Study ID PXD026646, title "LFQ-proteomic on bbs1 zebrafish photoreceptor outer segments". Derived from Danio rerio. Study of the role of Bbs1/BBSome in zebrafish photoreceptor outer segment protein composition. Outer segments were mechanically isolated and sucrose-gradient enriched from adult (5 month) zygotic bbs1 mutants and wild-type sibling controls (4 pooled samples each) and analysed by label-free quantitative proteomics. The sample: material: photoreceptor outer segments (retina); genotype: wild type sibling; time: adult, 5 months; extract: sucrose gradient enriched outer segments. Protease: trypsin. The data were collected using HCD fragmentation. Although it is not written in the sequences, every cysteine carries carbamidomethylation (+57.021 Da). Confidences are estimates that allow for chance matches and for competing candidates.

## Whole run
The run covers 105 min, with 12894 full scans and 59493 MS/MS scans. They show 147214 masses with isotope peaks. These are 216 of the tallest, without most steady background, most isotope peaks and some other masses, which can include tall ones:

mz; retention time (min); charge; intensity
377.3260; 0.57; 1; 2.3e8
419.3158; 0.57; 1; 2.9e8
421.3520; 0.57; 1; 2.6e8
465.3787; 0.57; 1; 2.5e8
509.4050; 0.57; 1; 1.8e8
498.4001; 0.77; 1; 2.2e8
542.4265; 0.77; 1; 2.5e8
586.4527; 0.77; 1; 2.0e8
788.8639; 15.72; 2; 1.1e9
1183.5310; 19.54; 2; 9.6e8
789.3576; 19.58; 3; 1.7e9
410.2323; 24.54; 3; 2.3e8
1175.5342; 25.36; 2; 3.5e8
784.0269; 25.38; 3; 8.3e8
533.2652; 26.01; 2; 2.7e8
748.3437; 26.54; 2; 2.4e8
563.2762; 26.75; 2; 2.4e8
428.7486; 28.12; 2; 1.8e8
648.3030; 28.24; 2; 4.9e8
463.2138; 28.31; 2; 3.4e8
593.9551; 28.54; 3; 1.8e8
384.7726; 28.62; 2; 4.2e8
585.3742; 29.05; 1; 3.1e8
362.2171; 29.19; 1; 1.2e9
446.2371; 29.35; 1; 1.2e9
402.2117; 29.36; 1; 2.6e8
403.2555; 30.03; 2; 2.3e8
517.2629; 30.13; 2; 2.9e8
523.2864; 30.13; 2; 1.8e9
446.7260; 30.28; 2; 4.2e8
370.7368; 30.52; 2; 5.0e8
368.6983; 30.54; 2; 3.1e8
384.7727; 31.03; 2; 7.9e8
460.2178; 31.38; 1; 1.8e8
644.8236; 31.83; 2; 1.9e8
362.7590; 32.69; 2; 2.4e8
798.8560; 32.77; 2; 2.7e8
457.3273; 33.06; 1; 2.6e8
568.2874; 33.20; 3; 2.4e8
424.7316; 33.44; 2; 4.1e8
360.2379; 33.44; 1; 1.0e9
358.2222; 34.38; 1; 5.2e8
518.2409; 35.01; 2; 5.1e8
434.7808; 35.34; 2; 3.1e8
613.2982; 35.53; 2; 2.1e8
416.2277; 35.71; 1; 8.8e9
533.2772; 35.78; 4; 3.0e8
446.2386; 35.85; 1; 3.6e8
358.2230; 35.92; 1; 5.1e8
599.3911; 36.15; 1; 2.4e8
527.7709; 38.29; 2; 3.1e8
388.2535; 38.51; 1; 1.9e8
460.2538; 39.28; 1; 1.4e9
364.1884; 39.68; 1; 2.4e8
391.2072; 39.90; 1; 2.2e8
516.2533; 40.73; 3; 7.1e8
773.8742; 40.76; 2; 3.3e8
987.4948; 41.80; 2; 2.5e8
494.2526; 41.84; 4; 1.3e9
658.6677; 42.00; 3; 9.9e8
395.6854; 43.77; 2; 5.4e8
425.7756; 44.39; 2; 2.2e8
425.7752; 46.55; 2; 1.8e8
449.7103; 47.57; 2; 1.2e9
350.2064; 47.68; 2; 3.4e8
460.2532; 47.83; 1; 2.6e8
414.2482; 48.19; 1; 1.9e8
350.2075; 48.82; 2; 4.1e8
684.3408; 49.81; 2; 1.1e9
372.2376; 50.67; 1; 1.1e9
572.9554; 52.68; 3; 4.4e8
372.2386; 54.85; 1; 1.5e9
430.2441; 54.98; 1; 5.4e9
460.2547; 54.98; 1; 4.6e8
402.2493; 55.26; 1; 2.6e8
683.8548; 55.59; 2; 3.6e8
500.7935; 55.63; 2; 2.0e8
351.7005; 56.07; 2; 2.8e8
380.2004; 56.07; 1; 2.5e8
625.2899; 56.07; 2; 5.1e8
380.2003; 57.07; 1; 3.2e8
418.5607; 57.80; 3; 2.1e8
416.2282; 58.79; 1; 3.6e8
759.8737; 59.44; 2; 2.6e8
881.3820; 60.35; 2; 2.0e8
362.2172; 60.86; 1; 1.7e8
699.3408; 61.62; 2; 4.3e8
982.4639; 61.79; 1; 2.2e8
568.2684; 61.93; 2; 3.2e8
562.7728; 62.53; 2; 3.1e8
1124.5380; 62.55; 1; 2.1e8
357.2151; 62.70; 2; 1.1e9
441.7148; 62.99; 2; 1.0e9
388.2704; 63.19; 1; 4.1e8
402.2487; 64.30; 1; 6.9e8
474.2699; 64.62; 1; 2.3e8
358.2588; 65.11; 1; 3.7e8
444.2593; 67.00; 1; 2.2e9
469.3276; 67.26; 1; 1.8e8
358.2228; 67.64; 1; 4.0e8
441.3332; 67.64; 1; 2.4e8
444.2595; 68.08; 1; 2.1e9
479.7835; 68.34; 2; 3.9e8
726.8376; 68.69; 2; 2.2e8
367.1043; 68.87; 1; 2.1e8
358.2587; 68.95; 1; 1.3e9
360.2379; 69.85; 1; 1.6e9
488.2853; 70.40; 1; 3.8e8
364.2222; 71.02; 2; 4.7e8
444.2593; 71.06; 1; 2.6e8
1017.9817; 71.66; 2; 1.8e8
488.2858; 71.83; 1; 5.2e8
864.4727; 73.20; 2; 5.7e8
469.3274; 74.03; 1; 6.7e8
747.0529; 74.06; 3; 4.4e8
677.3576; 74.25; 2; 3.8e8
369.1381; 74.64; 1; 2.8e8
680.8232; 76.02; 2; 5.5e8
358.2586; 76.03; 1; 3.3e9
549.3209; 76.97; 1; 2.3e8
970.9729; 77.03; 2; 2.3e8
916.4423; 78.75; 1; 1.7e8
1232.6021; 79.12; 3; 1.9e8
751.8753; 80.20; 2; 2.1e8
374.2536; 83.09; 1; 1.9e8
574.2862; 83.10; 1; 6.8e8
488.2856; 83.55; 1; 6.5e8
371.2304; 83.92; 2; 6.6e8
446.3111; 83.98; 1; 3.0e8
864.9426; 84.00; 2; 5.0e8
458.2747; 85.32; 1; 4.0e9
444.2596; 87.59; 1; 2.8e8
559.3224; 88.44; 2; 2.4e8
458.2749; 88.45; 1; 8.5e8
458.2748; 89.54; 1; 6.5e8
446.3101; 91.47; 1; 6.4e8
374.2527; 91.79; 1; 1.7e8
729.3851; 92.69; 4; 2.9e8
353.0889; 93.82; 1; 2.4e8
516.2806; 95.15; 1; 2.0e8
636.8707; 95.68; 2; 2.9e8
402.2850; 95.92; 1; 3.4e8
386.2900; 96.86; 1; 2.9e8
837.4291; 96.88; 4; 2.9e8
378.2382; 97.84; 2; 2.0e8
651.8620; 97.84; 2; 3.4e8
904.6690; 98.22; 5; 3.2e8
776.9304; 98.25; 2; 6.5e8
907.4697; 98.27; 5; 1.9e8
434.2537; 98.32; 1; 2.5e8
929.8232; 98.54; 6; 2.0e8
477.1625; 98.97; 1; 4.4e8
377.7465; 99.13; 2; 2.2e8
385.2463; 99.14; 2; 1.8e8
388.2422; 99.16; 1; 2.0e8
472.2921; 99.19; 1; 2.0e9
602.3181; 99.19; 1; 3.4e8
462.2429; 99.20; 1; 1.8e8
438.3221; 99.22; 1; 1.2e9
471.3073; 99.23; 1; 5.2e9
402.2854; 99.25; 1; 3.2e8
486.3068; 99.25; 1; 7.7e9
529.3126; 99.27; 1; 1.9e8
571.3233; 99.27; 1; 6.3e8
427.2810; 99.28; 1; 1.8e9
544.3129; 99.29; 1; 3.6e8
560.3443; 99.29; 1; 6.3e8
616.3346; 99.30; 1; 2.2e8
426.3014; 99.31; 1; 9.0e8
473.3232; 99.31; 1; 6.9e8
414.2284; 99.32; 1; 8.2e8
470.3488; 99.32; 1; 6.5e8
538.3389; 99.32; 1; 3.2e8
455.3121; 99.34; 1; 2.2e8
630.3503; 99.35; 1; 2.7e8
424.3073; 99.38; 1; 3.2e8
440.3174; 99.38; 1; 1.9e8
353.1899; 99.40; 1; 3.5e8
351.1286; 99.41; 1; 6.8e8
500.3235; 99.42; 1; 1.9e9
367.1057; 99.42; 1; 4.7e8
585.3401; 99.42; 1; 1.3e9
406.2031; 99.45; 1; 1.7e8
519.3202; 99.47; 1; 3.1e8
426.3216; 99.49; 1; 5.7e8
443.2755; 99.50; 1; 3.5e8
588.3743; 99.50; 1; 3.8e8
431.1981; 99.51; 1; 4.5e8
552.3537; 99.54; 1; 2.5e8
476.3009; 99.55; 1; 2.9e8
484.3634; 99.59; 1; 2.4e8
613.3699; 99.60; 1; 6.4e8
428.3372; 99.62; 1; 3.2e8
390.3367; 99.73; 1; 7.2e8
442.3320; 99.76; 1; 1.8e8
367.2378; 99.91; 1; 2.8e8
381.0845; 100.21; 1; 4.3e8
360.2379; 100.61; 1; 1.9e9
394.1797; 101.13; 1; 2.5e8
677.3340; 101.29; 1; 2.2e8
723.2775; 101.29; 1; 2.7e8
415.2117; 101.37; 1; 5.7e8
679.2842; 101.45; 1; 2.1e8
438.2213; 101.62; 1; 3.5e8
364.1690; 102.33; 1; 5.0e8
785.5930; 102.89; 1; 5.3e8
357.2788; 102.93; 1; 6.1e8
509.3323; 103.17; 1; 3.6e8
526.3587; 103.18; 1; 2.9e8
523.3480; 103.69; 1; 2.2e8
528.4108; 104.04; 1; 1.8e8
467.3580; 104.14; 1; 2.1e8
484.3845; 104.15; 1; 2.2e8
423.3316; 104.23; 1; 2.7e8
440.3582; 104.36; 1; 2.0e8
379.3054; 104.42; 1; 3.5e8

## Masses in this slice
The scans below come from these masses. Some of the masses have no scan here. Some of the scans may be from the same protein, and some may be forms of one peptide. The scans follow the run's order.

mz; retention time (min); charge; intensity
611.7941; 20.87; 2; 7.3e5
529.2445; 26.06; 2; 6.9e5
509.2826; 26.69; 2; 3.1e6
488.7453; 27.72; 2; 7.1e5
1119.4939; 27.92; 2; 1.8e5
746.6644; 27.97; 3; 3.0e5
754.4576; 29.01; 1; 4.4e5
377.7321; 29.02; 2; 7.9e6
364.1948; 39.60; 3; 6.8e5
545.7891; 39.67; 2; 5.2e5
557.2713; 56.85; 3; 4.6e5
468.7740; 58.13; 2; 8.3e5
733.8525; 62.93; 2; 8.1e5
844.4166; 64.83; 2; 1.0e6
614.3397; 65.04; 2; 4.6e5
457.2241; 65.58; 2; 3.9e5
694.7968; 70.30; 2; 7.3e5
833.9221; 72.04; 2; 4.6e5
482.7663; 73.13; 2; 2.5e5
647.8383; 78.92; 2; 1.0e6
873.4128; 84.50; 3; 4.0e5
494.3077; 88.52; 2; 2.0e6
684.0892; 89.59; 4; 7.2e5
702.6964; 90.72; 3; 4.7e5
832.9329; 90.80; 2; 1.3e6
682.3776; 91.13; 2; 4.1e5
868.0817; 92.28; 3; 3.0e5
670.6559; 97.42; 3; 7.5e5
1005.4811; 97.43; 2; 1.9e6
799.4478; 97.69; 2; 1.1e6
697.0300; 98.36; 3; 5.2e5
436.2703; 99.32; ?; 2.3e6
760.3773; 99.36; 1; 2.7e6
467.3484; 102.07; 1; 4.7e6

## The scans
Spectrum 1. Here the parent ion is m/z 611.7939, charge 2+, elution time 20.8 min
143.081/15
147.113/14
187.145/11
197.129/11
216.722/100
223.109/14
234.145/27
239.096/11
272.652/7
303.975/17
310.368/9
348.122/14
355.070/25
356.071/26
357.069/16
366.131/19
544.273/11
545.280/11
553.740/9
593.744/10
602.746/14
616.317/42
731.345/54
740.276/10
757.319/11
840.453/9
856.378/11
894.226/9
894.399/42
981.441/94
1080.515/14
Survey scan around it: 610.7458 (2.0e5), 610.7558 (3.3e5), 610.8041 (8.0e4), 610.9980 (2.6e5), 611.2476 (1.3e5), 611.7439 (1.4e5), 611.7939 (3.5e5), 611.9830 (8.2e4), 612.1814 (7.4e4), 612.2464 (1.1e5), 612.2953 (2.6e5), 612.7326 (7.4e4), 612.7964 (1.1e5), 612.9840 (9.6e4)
Annotated peaks:
y4 545.280
y5 +A 616.317
y6 +D 731.345
y8 +SY 981.441
y9 +V 1080.515
b2 +AA 143.081
SYD-H2O internal 348.122
SYD internal 366.131
Leading candidate: AAVSYDAQNQR (confidence 0.99)
Source protein: Mammalian ependymin-related protein 1 (epdr1, Q6DH25)

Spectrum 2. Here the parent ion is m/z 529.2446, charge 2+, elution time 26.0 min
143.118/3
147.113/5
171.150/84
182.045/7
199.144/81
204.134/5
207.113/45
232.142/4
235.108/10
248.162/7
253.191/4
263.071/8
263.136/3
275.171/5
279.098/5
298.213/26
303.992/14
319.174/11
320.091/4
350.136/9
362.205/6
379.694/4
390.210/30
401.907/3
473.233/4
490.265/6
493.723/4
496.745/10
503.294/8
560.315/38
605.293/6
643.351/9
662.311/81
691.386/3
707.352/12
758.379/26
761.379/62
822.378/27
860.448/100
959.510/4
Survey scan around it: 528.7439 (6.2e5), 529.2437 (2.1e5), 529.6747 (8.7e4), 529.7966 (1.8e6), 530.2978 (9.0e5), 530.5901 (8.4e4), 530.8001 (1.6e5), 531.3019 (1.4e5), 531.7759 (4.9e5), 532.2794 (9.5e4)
Annotated peaks:
y2 +GR 232.142
y3 +S 319.174
y4 +A 390.210
y5 +L 503.294
y6 +G 560.315
y7 +M[+15.9949] 707.352
y8 +D 822.378
b2 +AY 235.108
b3 +D 350.136
y7-CH4SO 643.351
y8-CH4SO 758.379
a2 207.113
prec-CH4SO(2+) 496.745
DM[+15.9949]G internal 320.091
Leading candidate: AYDM[+15.9949]GLASGR isolated at M+1 (confidence 0.99)
Source protein: Retinal guanylyl cyclase 2 isoform X1 (gucy2f, A0AC58H9Z6)

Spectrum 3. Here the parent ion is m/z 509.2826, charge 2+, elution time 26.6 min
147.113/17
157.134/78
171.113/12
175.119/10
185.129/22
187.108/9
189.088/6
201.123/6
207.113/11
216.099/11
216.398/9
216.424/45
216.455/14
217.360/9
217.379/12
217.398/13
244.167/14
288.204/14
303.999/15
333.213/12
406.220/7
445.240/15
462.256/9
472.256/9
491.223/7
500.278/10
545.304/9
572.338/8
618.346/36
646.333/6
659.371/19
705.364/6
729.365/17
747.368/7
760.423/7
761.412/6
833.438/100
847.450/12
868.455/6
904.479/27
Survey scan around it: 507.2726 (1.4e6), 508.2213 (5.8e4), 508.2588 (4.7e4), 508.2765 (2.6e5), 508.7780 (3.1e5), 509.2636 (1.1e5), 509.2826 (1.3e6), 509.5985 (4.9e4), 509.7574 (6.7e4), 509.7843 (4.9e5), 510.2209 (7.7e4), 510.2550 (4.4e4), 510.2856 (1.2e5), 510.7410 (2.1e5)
Annotated peaks:
y1 +K 147.113
y2 +P 244.167
y5 +LSQ 572.338
y6 +S 659.371
y7 +T 760.423
y8 +S 847.450
y9 +G 904.479
b2 +LG 171.113
b7 646.333
a7 618.346
prec-H2O(2+) 500.278
Leading candidate: LGSTSLSQPK (confidence 0.99)
Source protein: Heterochromatin protein 1-binding protein 3 (hp1bp3, A0A8M1NV21)

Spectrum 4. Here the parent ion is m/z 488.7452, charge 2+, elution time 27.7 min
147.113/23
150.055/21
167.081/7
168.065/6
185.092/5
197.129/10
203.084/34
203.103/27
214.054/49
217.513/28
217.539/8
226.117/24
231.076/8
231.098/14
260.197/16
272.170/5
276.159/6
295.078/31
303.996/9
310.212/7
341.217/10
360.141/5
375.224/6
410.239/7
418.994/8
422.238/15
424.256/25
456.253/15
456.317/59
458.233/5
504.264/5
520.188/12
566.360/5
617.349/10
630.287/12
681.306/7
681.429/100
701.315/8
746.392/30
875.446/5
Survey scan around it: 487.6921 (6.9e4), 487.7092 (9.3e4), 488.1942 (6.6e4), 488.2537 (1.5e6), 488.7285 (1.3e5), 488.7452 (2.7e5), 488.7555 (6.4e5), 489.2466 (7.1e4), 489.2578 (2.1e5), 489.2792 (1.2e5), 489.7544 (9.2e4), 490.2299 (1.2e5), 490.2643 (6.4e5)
Annotated peaks:
y1 +K 147.113
y2 +E 276.159
y3 +V 375.224
y4 +E 504.264
y5 +L 617.349
y6 +E 746.392
y7 +E 875.446
b2 +TE 231.098
b3 +E 360.141
a2 203.103
Leading candidate: TEELEVEK (confidence 0.99)
Source protein: Retinal guanylyl cyclase 2 isoform X1 (gucy2f, A0AC58H9Z6)

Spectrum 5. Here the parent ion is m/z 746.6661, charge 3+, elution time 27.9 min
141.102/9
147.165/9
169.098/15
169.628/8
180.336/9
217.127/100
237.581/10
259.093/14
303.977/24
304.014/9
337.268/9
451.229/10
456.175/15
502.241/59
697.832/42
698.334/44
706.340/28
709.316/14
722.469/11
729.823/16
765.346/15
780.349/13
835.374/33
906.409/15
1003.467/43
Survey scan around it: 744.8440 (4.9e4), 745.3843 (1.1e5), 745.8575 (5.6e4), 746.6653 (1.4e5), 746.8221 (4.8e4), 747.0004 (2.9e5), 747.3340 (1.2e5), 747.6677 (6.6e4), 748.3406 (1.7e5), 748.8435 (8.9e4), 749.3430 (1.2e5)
Annotated peaks:
y8 706.340
y9 +E 835.374
y10 +A 906.409
y11 +P 1003.467
y11(2+) 502.241
y16(2+) 729.823
y17(2+) +A 765.346
b2 +EE 259.093
b7 709.316
b8 +A 780.349
AP-CO internal 141.102
AP internal 169.098
PPANA internal 451.229
PDGDA internal 456.175
Leading candidate: EEAPPANAPDGDAPAEGSASAGEK (confidence 0.90)
Source protein: Heterochromatin protein 1-binding protein 3 (hp1bp3, A0A8M1NV21)

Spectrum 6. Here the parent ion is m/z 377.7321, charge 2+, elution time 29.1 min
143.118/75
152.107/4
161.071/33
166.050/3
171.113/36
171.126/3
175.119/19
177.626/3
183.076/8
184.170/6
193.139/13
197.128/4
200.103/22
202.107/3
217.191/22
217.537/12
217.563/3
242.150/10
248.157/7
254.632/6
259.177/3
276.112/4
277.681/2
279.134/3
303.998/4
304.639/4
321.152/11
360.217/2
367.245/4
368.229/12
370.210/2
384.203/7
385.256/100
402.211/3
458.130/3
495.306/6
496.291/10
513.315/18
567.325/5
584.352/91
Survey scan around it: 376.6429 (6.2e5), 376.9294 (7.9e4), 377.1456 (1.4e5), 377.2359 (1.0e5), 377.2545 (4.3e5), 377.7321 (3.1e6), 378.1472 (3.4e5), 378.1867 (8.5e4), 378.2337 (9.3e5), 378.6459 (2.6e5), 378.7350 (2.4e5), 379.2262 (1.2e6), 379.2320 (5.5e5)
Annotated peaks:
y1 +R 175.119
y3 +PI 385.256
y4 +Q 513.315
y5 +A 584.352
b2 +GL 171.113
b3 +A 242.150
b4 +Q 370.210
y3-H2O 367.245
y3-NH3 368.229
y4-H2O 495.306
y4-NH3 496.291
y5-NH3 567.325
a2 143.118
AQ internal 200.103
Leading candidate: GLAQPIR (confidence 0.90)
Source protein: glutathione transferase (gstm.1, Q6PFJ6)

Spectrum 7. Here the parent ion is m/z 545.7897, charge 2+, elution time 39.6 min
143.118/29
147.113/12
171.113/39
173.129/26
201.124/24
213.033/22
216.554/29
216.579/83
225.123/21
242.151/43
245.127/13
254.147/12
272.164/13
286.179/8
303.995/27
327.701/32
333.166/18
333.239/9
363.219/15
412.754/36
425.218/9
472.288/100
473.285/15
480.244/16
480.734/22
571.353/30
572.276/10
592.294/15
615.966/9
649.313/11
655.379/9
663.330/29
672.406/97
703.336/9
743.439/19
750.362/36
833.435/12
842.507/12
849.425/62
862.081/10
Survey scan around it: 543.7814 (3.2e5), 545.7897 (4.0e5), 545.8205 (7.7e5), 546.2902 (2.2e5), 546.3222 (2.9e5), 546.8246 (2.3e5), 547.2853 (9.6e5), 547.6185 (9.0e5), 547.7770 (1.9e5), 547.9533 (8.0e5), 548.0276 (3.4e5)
Annotated peaks:
y1 +K 147.113
y3 +FM 425.218
y5 +SH 649.313
y6 +T 750.362
y7 +V 849.425
b2 +LQ 242.151
y8-H2O(2+) 480.244
y8-NH3(2+) 480.734
b2-NH3 225.123
Leading candidate: LQVTSHFMK (confidence 0.99)
Source protein: Acyl carrier protein (ndufab1a, Q6DH81)
Likely co-fragmented peptide: KADIGVAM[+15.9949]GIAGSDVSK, charge 3, m/z 545.62; its peaks: y6 592.294, b7 655.379, y7 663.330, y9 833.435

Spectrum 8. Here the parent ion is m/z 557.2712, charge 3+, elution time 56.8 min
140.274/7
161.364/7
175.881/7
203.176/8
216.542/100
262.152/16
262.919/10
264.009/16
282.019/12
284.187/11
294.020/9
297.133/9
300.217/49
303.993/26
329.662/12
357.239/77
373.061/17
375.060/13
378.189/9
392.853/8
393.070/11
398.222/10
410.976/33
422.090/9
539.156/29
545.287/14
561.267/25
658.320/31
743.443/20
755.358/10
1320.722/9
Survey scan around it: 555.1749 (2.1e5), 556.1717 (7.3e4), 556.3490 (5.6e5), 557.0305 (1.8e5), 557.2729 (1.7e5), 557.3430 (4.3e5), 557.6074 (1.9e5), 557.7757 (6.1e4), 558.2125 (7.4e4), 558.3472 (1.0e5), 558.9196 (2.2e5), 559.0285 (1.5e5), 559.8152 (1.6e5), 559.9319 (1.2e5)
Annotated peaks:
y2 +SR 262.152
y5 +PSD 561.267
y6 +P 658.320
y6(2+) 329.662
y7 +P 755.358
y7(2+) 378.189
b3 +FIH 398.222
b4 +F 545.287
Leading candidate: FIHFPGESPPPSDSR (confidence 0.90)
Source protein: Retinal guanylyl cyclase 2 isoform X1 (gucy2f, A0AC58H9Z6)

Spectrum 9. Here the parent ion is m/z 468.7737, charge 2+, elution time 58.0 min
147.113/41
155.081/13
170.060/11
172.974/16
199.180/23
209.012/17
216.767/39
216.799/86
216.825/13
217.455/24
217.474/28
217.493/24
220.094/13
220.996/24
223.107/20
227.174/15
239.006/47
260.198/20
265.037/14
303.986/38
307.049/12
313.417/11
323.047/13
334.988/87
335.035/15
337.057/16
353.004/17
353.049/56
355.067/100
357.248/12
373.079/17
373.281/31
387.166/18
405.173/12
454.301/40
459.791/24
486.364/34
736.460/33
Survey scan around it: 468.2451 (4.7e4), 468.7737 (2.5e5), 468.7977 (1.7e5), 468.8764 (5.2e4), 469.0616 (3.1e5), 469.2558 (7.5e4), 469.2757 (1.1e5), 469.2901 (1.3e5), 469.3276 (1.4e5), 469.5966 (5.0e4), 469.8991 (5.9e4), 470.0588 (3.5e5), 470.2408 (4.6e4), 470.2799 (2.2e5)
Annotated peaks:
y1 +K 147.113
y2 +I 260.198
y3 +L 373.281
y4 +I 486.364
y6 +SY 736.460
Leading candidate: EASYILIK (confidence 0.90)
Source protein: Heterochromatin protein 1-binding protein 3 (hp1bp3, A0A8M1NV21)

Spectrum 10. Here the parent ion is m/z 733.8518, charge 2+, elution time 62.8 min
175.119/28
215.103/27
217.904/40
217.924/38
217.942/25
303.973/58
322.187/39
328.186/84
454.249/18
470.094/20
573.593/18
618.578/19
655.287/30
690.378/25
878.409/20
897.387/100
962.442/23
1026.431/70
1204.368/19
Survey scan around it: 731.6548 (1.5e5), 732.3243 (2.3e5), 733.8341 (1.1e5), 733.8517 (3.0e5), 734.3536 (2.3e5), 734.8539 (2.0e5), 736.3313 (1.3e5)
Annotated peaks:
y1 +R 175.119
y2 +F 322.187
y5 +AM[+15.9949]D 655.287
y7 +NQ 897.387
y8 +E 1026.431
b2 +VD 215.103
b3 +I 328.186
Leading candidate: VDILENQAM[+15.9949]DFR (confidence 0.99)
Source protein: glutathione transferase (gstm.1, Q6PFJ6)

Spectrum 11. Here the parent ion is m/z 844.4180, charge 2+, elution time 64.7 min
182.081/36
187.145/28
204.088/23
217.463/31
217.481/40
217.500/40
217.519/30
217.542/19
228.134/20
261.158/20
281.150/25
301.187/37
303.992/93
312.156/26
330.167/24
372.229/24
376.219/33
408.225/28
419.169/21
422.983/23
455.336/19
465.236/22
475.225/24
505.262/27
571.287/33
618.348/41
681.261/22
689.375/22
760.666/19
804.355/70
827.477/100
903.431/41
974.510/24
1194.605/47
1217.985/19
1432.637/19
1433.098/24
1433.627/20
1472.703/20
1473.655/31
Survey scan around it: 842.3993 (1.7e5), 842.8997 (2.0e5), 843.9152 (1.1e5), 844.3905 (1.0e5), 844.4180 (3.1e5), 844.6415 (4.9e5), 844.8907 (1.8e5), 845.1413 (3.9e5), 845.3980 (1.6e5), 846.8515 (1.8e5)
Annotated peaks:
y3 +TQK 376.219
y4 +E 505.262
y5 +L 618.348
y8 +NEI 974.510
y10 +GY 1194.605
y12 +DY 1472.703
b3 +ITD 330.167
b3-H2O 312.156
b4-H2O 475.225
a2 187.145
Leading candidate: ITDYGYNEILETQK isolated at M+1 (confidence 0.99)
Source protein: Retinal guanylyl cyclase 2 isoform X1 (gucy2f, A0AC58H9Z6)

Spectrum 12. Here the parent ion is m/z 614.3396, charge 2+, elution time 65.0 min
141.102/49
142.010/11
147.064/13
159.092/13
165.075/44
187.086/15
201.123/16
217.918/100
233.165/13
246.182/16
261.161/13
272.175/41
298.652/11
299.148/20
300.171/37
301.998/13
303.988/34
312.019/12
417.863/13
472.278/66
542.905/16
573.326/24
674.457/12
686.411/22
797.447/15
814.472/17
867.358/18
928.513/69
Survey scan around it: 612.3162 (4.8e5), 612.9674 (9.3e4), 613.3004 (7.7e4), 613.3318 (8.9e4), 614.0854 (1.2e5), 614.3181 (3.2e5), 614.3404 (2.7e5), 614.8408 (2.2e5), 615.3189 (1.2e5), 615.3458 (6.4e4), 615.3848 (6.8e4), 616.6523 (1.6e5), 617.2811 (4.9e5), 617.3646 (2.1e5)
Annotated peaks:
y2 +VK 246.182
y4 +PE 472.278
y5 +T 573.326
y6 +L 686.411
y7 +Q 814.472
y8 +N 928.513
b2 +LW 300.171
y7-NH3 797.447
a2 272.175
imm. W 159.092
Leading candidate: LWNQLTPEVK (confidence 0.99)
Source protein: Retinol dehydrogenase 5 (rdh5, Q4V8Y1)

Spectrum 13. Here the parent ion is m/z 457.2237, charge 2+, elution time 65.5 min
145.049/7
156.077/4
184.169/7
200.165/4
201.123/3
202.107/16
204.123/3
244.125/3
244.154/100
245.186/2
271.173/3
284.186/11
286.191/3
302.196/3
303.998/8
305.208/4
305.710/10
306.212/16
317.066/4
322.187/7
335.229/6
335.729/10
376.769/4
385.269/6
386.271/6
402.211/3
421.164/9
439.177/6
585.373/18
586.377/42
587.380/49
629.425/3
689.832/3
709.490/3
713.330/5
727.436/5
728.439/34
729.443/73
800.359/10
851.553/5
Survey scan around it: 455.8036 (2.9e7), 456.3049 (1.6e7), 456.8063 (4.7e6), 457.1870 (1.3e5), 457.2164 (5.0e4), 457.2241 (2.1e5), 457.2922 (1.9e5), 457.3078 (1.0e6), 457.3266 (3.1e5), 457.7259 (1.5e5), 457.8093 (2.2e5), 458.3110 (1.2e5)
Annotated peaks:
y2 +FR 322.187
y5 +FED 713.330
y6 +S 800.359
b2 +IS 201.123
Leading candidate: ISFEDFR (confidence 0.90)
Source protein: Centrin-3 (cetn3, Q504B2)

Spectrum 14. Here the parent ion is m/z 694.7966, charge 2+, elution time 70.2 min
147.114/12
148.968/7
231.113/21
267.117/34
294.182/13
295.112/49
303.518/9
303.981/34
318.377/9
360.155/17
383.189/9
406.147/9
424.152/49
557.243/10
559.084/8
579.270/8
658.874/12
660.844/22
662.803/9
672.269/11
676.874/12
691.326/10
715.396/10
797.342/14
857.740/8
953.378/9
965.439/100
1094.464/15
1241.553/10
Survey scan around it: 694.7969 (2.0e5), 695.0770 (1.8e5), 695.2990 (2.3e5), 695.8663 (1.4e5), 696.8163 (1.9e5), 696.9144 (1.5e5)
Annotated peaks:
y1 +K 147.114
y2 +F 294.182
y6 797.342
y8 +PA 965.439
y9 +E 1094.464
y10 +F 1241.553
b2 +M[+15.9949]F 295.112
b3 +E 424.152
b2-CH4SO 231.113
b3-CH4SO 360.155
b3-H2O 406.147
a2 267.117
prec-CH4SO(2+) 662.803
PACLD internal 557.243
PACLDD internal 672.269
Leading candidate: M[+15.9949]FEPACLDDFK (confidence 0.99)
Source protein: glutathione transferase (gstm.1, Q6PFJ6)

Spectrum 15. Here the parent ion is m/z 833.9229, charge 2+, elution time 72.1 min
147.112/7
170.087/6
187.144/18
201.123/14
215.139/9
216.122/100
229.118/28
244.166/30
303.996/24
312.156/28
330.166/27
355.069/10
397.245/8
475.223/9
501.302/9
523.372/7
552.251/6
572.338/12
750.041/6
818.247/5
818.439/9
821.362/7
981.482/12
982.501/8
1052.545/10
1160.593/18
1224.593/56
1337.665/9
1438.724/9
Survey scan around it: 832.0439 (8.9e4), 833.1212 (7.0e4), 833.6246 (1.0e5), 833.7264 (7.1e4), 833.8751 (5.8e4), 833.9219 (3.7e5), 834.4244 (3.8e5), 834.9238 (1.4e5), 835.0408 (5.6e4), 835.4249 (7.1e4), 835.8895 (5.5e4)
Annotated peaks:
y1 +K 147.112
y2 +P 244.166
y5 +SGL 501.302
y6 +A 572.338
y8 +M[+15.9949]V 818.439
y10 +AY 1052.545
y12 +GD 1224.593
y13 +I 1337.665
y14 +T 1438.724
b2 +VE 229.118
b3 +T 330.166
y4-NH3 397.245
y12-CH4SO 1160.593
b3-H2O 312.156
a2 201.123
TI-CO internal 187.144
TI internal 215.139
Leading candidate: VETIGDAYM[+15.9949]VASGLPK (confidence 0.99)
Source protein: Retinal guanylyl cyclase 2 isoform X1 (gucy2f, A0AC58H9Z6)

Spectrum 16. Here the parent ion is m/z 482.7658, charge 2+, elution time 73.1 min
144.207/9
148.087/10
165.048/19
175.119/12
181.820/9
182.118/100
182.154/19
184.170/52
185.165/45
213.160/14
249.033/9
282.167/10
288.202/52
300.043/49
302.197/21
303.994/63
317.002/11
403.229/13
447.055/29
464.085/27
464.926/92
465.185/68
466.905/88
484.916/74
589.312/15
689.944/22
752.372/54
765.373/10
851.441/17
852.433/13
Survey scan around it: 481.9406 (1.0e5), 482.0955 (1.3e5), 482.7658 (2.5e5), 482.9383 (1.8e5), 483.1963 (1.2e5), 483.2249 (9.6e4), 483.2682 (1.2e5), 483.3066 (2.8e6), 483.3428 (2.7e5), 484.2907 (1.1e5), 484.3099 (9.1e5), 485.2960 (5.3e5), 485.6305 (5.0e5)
Annotated peaks:
y1 +R 175.119
y2 +I 288.202
y3 +D 403.229
y4 +W 589.312
y5 +Y 752.372
y6 +V 851.441
b2 +LV 213.160
a2 185.165
Leading candidate: LVYWDIR (confidence 0.99)
Source protein: a variant or close relative of glutathione transferase (gstm.1, Q6PFJ6)

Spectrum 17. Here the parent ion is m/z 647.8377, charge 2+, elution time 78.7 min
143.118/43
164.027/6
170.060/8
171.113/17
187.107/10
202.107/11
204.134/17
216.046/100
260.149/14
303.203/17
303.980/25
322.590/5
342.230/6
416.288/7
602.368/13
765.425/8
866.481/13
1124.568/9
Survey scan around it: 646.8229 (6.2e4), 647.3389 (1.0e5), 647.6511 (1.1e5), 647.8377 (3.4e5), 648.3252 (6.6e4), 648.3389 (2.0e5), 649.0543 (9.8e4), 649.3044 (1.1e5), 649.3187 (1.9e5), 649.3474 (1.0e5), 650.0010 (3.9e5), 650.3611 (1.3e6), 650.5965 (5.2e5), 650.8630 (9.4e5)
Annotated peaks:
y2 +GK 204.134
y3 +V 303.203
y4 +L 416.288
y5 +W 602.368
y6 +Y 765.425
y7 +T 866.481
y9 +EE 1124.568
b2 +GI 171.113
y2-NH3 187.107
a2 143.118
Leading candidate: GIEETYWLVGK (confidence 0.99)
Source protein: Retinal guanylyl cyclase 2 isoform X1 (gucy2f, A0AC58H9Z6)

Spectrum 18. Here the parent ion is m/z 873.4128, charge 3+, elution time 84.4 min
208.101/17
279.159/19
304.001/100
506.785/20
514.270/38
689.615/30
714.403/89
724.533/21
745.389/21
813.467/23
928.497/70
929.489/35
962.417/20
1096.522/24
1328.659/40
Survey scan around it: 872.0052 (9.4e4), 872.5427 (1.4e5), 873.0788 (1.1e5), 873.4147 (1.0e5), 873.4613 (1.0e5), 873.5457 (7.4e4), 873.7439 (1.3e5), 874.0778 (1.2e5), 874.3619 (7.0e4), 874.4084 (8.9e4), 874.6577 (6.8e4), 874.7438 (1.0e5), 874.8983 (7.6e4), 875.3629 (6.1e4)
Annotated peaks:
y6 714.403
y7 +V 813.467
y8 +D 928.497
y12 1328.659
b8 962.417
Leading candidate: SEQDEIM[+15.9949]LQQAGDDIDVPEELVK isolated at M+1 (confidence 0.60)
Source protein: Complexin-4b (cplx4b, D2K292), if the peptide is right

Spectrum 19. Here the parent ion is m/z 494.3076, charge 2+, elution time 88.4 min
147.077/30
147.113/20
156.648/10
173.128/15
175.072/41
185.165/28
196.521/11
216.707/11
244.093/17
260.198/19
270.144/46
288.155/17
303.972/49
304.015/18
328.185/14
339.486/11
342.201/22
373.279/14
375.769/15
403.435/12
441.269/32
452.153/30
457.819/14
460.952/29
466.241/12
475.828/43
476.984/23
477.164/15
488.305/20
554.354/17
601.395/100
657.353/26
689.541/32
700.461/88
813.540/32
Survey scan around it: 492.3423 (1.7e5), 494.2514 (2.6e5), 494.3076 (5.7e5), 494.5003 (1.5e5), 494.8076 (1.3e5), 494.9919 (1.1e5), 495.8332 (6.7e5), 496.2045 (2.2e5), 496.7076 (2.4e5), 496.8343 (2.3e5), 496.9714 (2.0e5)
Annotated peaks:
y1 +K 147.113
y2 +I 260.198
y3 +L 373.279
y4 +D 488.305
y5 +L 601.395
y6 +V 700.461
y7 +L 813.540
b2 +SS 175.072
b3 +L 288.155
b3-H2O 270.144
a2 147.077
VLD internal 328.185
LDL internal 342.201
LVLD internal 441.269
Leading candidate: SSLVLDLIK (confidence 0.99)
Source protein: Retinal guanylyl cyclase 2 isoform X1 (gucy2f, A0AC58H9Z6)

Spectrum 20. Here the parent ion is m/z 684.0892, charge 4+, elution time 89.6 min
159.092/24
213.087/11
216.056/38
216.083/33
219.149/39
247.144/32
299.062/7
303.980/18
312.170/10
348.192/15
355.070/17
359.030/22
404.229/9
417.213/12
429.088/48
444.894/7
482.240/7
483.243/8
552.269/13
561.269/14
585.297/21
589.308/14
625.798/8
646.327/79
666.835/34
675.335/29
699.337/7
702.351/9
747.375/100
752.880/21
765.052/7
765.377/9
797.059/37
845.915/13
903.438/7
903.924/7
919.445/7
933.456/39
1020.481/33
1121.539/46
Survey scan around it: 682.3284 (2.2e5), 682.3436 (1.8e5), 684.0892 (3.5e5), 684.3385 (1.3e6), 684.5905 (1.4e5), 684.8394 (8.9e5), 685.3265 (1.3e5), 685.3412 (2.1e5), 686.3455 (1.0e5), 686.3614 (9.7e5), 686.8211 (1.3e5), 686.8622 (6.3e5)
Annotated peaks:
y5 585.297
y11(2+) 666.835
y11(3+) 444.894
y12(2+) +A 702.351
y13(2+) +T 752.880
y14(2+) +W 845.915
y15(2+) +F 919.445
y20(3+) 797.059
b2-H2O 213.087
PPEDLF internal 699.337
imm. W 159.092
Leading candidate: ETLPPEDLFWTAPEHLRDPESPR isolated at M+1 (confidence 0.90)
Source protein: Retinal guanylyl cyclase 2 isoform X1 (gucy2f, A0AC58H9Z6)

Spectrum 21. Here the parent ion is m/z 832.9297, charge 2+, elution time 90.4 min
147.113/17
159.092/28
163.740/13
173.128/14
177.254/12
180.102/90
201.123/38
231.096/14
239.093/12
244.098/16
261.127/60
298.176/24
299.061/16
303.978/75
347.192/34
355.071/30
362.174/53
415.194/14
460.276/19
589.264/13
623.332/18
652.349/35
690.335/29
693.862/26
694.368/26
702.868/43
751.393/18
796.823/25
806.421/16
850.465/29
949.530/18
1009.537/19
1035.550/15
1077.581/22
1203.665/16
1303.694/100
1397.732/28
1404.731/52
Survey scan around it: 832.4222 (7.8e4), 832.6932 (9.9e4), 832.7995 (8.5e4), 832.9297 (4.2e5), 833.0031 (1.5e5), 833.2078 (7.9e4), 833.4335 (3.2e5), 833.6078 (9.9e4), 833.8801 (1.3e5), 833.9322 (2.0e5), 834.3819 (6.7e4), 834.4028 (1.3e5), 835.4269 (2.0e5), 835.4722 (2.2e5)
Annotated peaks:
y1 +K 147.113
y3 +AE 347.192
y4 +I 460.276
y5 +Y 623.332
y6 +Q 751.393
y7 +V 850.465
y8 +V 949.530
y9 +Q 1077.581
y11 +PE 1303.694
y11(2+) 652.349
y12 +T 1404.731
y12(2+) 702.868
b2 +LM[+15.9949] 261.127
b3 +T 362.174
y12-H2O(2+) 693.862
y12-NH3(2+) 694.368
b3-CH4SO 298.176
Leading candidate: LM[+15.9949]TPEQVVQYIAEK (confidence 0.99)
Source protein: Acyl carrier protein (ndufab1a, Q6DH81)

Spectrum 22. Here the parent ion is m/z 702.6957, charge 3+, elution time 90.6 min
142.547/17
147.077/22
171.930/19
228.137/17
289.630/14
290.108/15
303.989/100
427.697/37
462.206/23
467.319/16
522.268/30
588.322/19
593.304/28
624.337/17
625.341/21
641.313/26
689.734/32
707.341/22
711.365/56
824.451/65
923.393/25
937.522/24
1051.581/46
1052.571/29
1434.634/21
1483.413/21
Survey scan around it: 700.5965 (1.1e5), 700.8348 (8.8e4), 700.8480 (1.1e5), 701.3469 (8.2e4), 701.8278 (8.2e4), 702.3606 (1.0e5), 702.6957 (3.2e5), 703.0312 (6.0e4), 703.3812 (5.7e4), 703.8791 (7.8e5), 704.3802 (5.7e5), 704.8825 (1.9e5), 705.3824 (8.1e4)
Annotated peaks:
y6 624.337
y7 +S 711.365
y8 +L 824.451
y9 +I 937.522
y10 +N 1051.581
b5 522.268
b6 +A 593.304
b7 +N 707.341
b8(2+) +M[+15.9949] 427.697
b12(2+) 641.313
b9-H2O 923.393
b9-H2O(2+) 462.206
y6 13C 625.341
Leading candidate: HAAEIANM[+15.9949]SLNILSSVGSFK isolated at M+1 (confidence 0.90)
Source protein: Retinal guanylyl cyclase 2 isoform X1 (gucy2f, A0AC58H9Z6)

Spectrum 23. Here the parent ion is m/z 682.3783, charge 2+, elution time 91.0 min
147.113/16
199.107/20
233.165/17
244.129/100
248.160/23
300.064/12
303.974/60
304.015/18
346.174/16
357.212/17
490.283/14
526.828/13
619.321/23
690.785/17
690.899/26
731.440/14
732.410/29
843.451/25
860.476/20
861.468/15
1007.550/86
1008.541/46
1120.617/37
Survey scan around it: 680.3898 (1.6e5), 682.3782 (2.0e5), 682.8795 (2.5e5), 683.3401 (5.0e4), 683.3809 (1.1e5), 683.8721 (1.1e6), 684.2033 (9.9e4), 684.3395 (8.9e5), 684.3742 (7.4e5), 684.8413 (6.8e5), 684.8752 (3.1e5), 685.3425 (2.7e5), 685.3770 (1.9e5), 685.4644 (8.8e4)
Annotated peaks:
y1 +K 147.113
y2 +T 248.160
y4 +EI 490.283
y5 +E 619.321
y6 +I 732.410
y7 +Q 860.476
y8 +F 1007.550
y9 +L 1120.617
b3 +SGV 244.129
b4 +L 357.212
y7-NH3 843.451
Leading candidate: SGVLFQIEEITK (confidence 0.99)
Source protein: Mammalian ependymin-related protein 1 (epdr1, Q6DH25)

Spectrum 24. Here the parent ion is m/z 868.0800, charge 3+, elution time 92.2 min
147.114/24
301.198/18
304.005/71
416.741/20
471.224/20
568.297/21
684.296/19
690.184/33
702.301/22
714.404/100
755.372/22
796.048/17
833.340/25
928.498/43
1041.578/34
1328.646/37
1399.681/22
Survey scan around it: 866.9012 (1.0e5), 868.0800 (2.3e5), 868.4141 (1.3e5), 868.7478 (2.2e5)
Annotated peaks:
y1 +K 147.114
y6 714.404
y8 +DV 928.498
y9 +I 1041.578
y12 +GDD 1328.646
y13 +A 1399.681
b6 702.301
b7 +M 833.340
y14-H2O(2+) 755.372
b6-H2O 684.296
PEELV internal 568.297
Leading candidate: SEQDEIMLQQAGDDIDVPEELVK isolated at M+1 (confidence 0.90)
Source protein: Complexin-4b (cplx4b, D2K292)

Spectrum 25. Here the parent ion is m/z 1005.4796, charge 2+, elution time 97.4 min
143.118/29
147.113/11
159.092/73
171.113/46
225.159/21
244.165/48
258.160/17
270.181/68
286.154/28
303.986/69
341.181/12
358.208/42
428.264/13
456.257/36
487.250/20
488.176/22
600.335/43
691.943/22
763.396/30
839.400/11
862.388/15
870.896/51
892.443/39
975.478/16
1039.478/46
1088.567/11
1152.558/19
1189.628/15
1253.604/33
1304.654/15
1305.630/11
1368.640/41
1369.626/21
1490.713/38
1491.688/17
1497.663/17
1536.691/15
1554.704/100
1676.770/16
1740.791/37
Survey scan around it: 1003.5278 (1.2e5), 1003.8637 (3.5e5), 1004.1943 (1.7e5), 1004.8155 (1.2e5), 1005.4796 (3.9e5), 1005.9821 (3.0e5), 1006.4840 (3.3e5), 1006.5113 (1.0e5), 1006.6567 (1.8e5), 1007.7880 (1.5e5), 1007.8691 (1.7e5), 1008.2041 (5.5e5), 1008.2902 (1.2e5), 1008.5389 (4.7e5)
Annotated peaks:
y1 +K 147.113
y2 +P 244.165
y3 +N 358.208
y4 +E 487.250
y5 +L 600.335
y6 +Y 763.396
y7 +E 892.443
y8 +M[+15.9949] 1039.478
y9 +L 1152.558
y10 +T 1253.604
y11 +D 1368.640
y12 +E 1497.663
y13 +G 1554.704
y14 +W 1740.791
y14(2+) 870.896
b2 +GI 171.113
b3 +V 270.181
b4 +W 456.257
y3-NH3 341.181
y8-CH4SO 975.478
y9-CH4SO 1088.567
y13-H2O 1536.691
y14-CH4SO 1676.770
y14-NH3(2+) 862.388
a2 143.118
a4 428.264
VW-CO internal 258.160
VW internal 286.154
WGED internal 488.176
imm. W 159.092
Leading candidate: GIVWGEDTLM[+15.9949]EYLENPK (confidence 0.99)
Source protein: Cytochrome c (cyc, Q6IQM2)

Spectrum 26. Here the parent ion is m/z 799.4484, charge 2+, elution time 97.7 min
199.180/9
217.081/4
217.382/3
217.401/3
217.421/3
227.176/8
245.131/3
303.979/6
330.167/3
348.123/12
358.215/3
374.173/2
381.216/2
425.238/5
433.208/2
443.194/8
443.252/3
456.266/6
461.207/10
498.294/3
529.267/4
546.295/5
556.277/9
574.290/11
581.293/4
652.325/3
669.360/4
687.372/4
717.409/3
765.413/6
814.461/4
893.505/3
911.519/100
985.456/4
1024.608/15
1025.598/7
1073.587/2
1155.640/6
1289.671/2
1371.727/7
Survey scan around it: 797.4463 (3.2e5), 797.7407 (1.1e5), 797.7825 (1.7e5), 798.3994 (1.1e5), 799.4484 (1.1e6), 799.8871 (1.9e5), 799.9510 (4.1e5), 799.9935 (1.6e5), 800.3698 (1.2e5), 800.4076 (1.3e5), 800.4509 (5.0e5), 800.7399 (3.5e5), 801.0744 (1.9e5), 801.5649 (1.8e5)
Annotated peaks:
y7 717.409
y8 +P 814.461
y9 +P 911.519
y9(2+) 456.266
y10 +L 1024.608
y11 +M 1155.640
y13 +SE 1371.727
b2 +LL 227.176
b4 +SE 443.252
b5 +M 574.290
b6 +L 687.372
y9-H2O 893.505
b4-H2O 425.238
b5-H2O 556.277
b6-H2O 669.360
a2 199.180
a5 546.295
SE internal 217.081
ML internal 245.131
LSE internal 330.167
SEM internal 348.123
EML internal 374.173
PPSV internal 381.216
LSEM internal 461.207
PPSVAE internal 581.293
Leading candidate: LLSEMLPPSVAEALK (confidence 0.90)
Source protein: Retinal guanylyl cyclase 2 isoform X1 (gucy2f, A0AC58H9Z6)

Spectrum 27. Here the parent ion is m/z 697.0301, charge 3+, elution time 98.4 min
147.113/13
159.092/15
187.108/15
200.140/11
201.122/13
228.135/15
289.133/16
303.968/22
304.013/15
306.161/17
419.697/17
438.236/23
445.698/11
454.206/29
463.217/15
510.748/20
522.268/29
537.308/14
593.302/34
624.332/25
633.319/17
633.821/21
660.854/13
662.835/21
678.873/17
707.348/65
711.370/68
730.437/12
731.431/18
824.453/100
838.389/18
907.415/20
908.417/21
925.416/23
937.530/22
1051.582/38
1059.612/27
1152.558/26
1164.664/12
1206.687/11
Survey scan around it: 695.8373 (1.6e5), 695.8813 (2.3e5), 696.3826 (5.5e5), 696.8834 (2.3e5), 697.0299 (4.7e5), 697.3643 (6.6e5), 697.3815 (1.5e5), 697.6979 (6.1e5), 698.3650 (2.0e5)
Annotated peaks:
y1 +K 147.113
y4 +GSF 438.236
y5 +V 537.308
y6 +S 624.332
y7 +S 711.370
y8 +L 824.453
y9 +I 937.530
y10 +N 1051.582
y11 +L 1164.664
b5 522.268
b6 +A 593.302
b7 +N 707.348
b8 +M 838.389
b8(2+) 419.697
b9 +S 925.416
b9(2+) 463.217
b11 +LN 1152.558
b12(2+) +I 633.319
b9-H2O 907.415
b9-H2O(2+) 454.206
b10-H2O(2+) 510.748
SV internal 187.108
LN-CO internal 200.140
SL internal 201.122
LN internal 228.135
b12(2+) 13C 633.821
b9-H2O 13C 908.417
Leading candidate: HAAEIANMSLNILSSVGSFK (confidence 0.99)
Source protein: Retinal guanylyl cyclase 2 isoform X1 (gucy2f, A0AC58H9Z6)

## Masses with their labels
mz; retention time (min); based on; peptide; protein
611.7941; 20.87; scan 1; AAVSYDAQNQR; epdr1
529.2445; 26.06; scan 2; AYDM[+15.9949]GLASGR isolated at M+1; gucy2f
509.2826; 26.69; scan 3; LGSTSLSQPK; hp1bp3
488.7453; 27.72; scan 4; TEELEVEK; gucy2f
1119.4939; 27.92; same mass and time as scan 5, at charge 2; EEAPPANAPDGDAPAEGSASAGEK; hp1bp3
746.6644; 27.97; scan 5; EEAPPANAPDGDAPAEGSASAGEK; hp1bp3
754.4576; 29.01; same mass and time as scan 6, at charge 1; GLAQPIR; gstm.1
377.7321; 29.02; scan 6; GLAQPIR; gstm.1
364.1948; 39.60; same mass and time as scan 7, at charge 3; LQVTSHFMK; ndufab1a
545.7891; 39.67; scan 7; LQVTSHFMK; ndufab1a
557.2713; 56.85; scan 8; FIHFPGESPPPSDSR; gucy2f
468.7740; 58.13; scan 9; EASYILIK; hp1bp3
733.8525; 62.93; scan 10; VDILENQAM[+15.9949]DFR; gstm.1
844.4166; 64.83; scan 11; ITDYGYNEILETQK isolated at M+1; gucy2f
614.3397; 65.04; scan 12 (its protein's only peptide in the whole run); LWNQLTPEVK; rdh5 (rests on one peptide)
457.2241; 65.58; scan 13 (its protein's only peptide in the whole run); ISFEDFR; cetn3 (rests on one peptide)
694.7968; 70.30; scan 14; M[+15.9949]FEPACLDDFK; gstm.1
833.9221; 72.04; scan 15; VETIGDAYM[+15.9949]VASGLPK; gucy2f
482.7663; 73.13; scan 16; LVYWDIR; a variant or close relative of gstm.1
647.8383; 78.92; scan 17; GIEETYWLVGK; gucy2f
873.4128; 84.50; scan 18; SEQDEIM[+15.9949]LQQAGDDIDVPEELVK isolated at M+1 (uncertain); cplx4b, if the peptide is right
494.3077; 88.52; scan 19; SSLVLDLIK; gucy2f
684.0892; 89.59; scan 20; ETLPPEDLFWTAPEHLRDPESPR isolated at M+1; gucy2f
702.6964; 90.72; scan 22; HAAEIANM[+15.9949]SLNILSSVGSFK isolated at M+1; gucy2f
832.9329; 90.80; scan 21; LM[+15.9949]TPEQVVQYIAEK; ndufab1a
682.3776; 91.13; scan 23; SGVLFQIEEITK; epdr1
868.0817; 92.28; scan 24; SEQDEIMLQQAGDDIDVPEELVK isolated at M+1; cplx4b
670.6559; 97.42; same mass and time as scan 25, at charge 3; GIVWGEDTLM[+15.9949]EYLENPK; cyc
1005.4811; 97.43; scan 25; GIVWGEDTLM[+15.9949]EYLENPK; cyc
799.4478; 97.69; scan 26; LLSEMLPPSVAEALK; gucy2f
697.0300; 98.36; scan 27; HAAEIANMSLNILSSVGSFK; gucy2f
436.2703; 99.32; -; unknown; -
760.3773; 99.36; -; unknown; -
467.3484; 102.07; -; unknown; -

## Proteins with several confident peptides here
- Scans 1 and 23: 2 peptides of Mammalian ependymin-related protein 1 (epdr1, Q6DH25). These scans cover residues 49-59 and 84-95 of its 206 residues.
- Scans 2, 4, 8, 11, 15, 17, 19, 20, 22, 26 and 27: 10 peptides of Retinal guanylyl cyclase 2 isoform X1 (gucy2f, A0AC58H9Z6). These scans cover residues 271-280, 442-456, 649-657, 687-700, 704-726, 844-851, 857-871, 929-944, 950-969 and 1054-1064 of its 1107 residues.
- Scans 3, 5 and 9: 3 peptides of Heterochromatin protein 1-binding protein 3 (hp1bp3, A0A8M1NV21). These scans cover residues 13-36, 128-137 and 243-250 of its 549 residues.
- Scans 6, 10, 14 and 16: 4 peptides of glutathione transferase (gstm.1, Q6PFJ6) or of its close relatives.
- Scans 7 and 21: 2 peptides of Acyl carrier protein (ndufab1a, Q6DH81). These scans cover residues 97-105 and 137-150 of its 155 residues.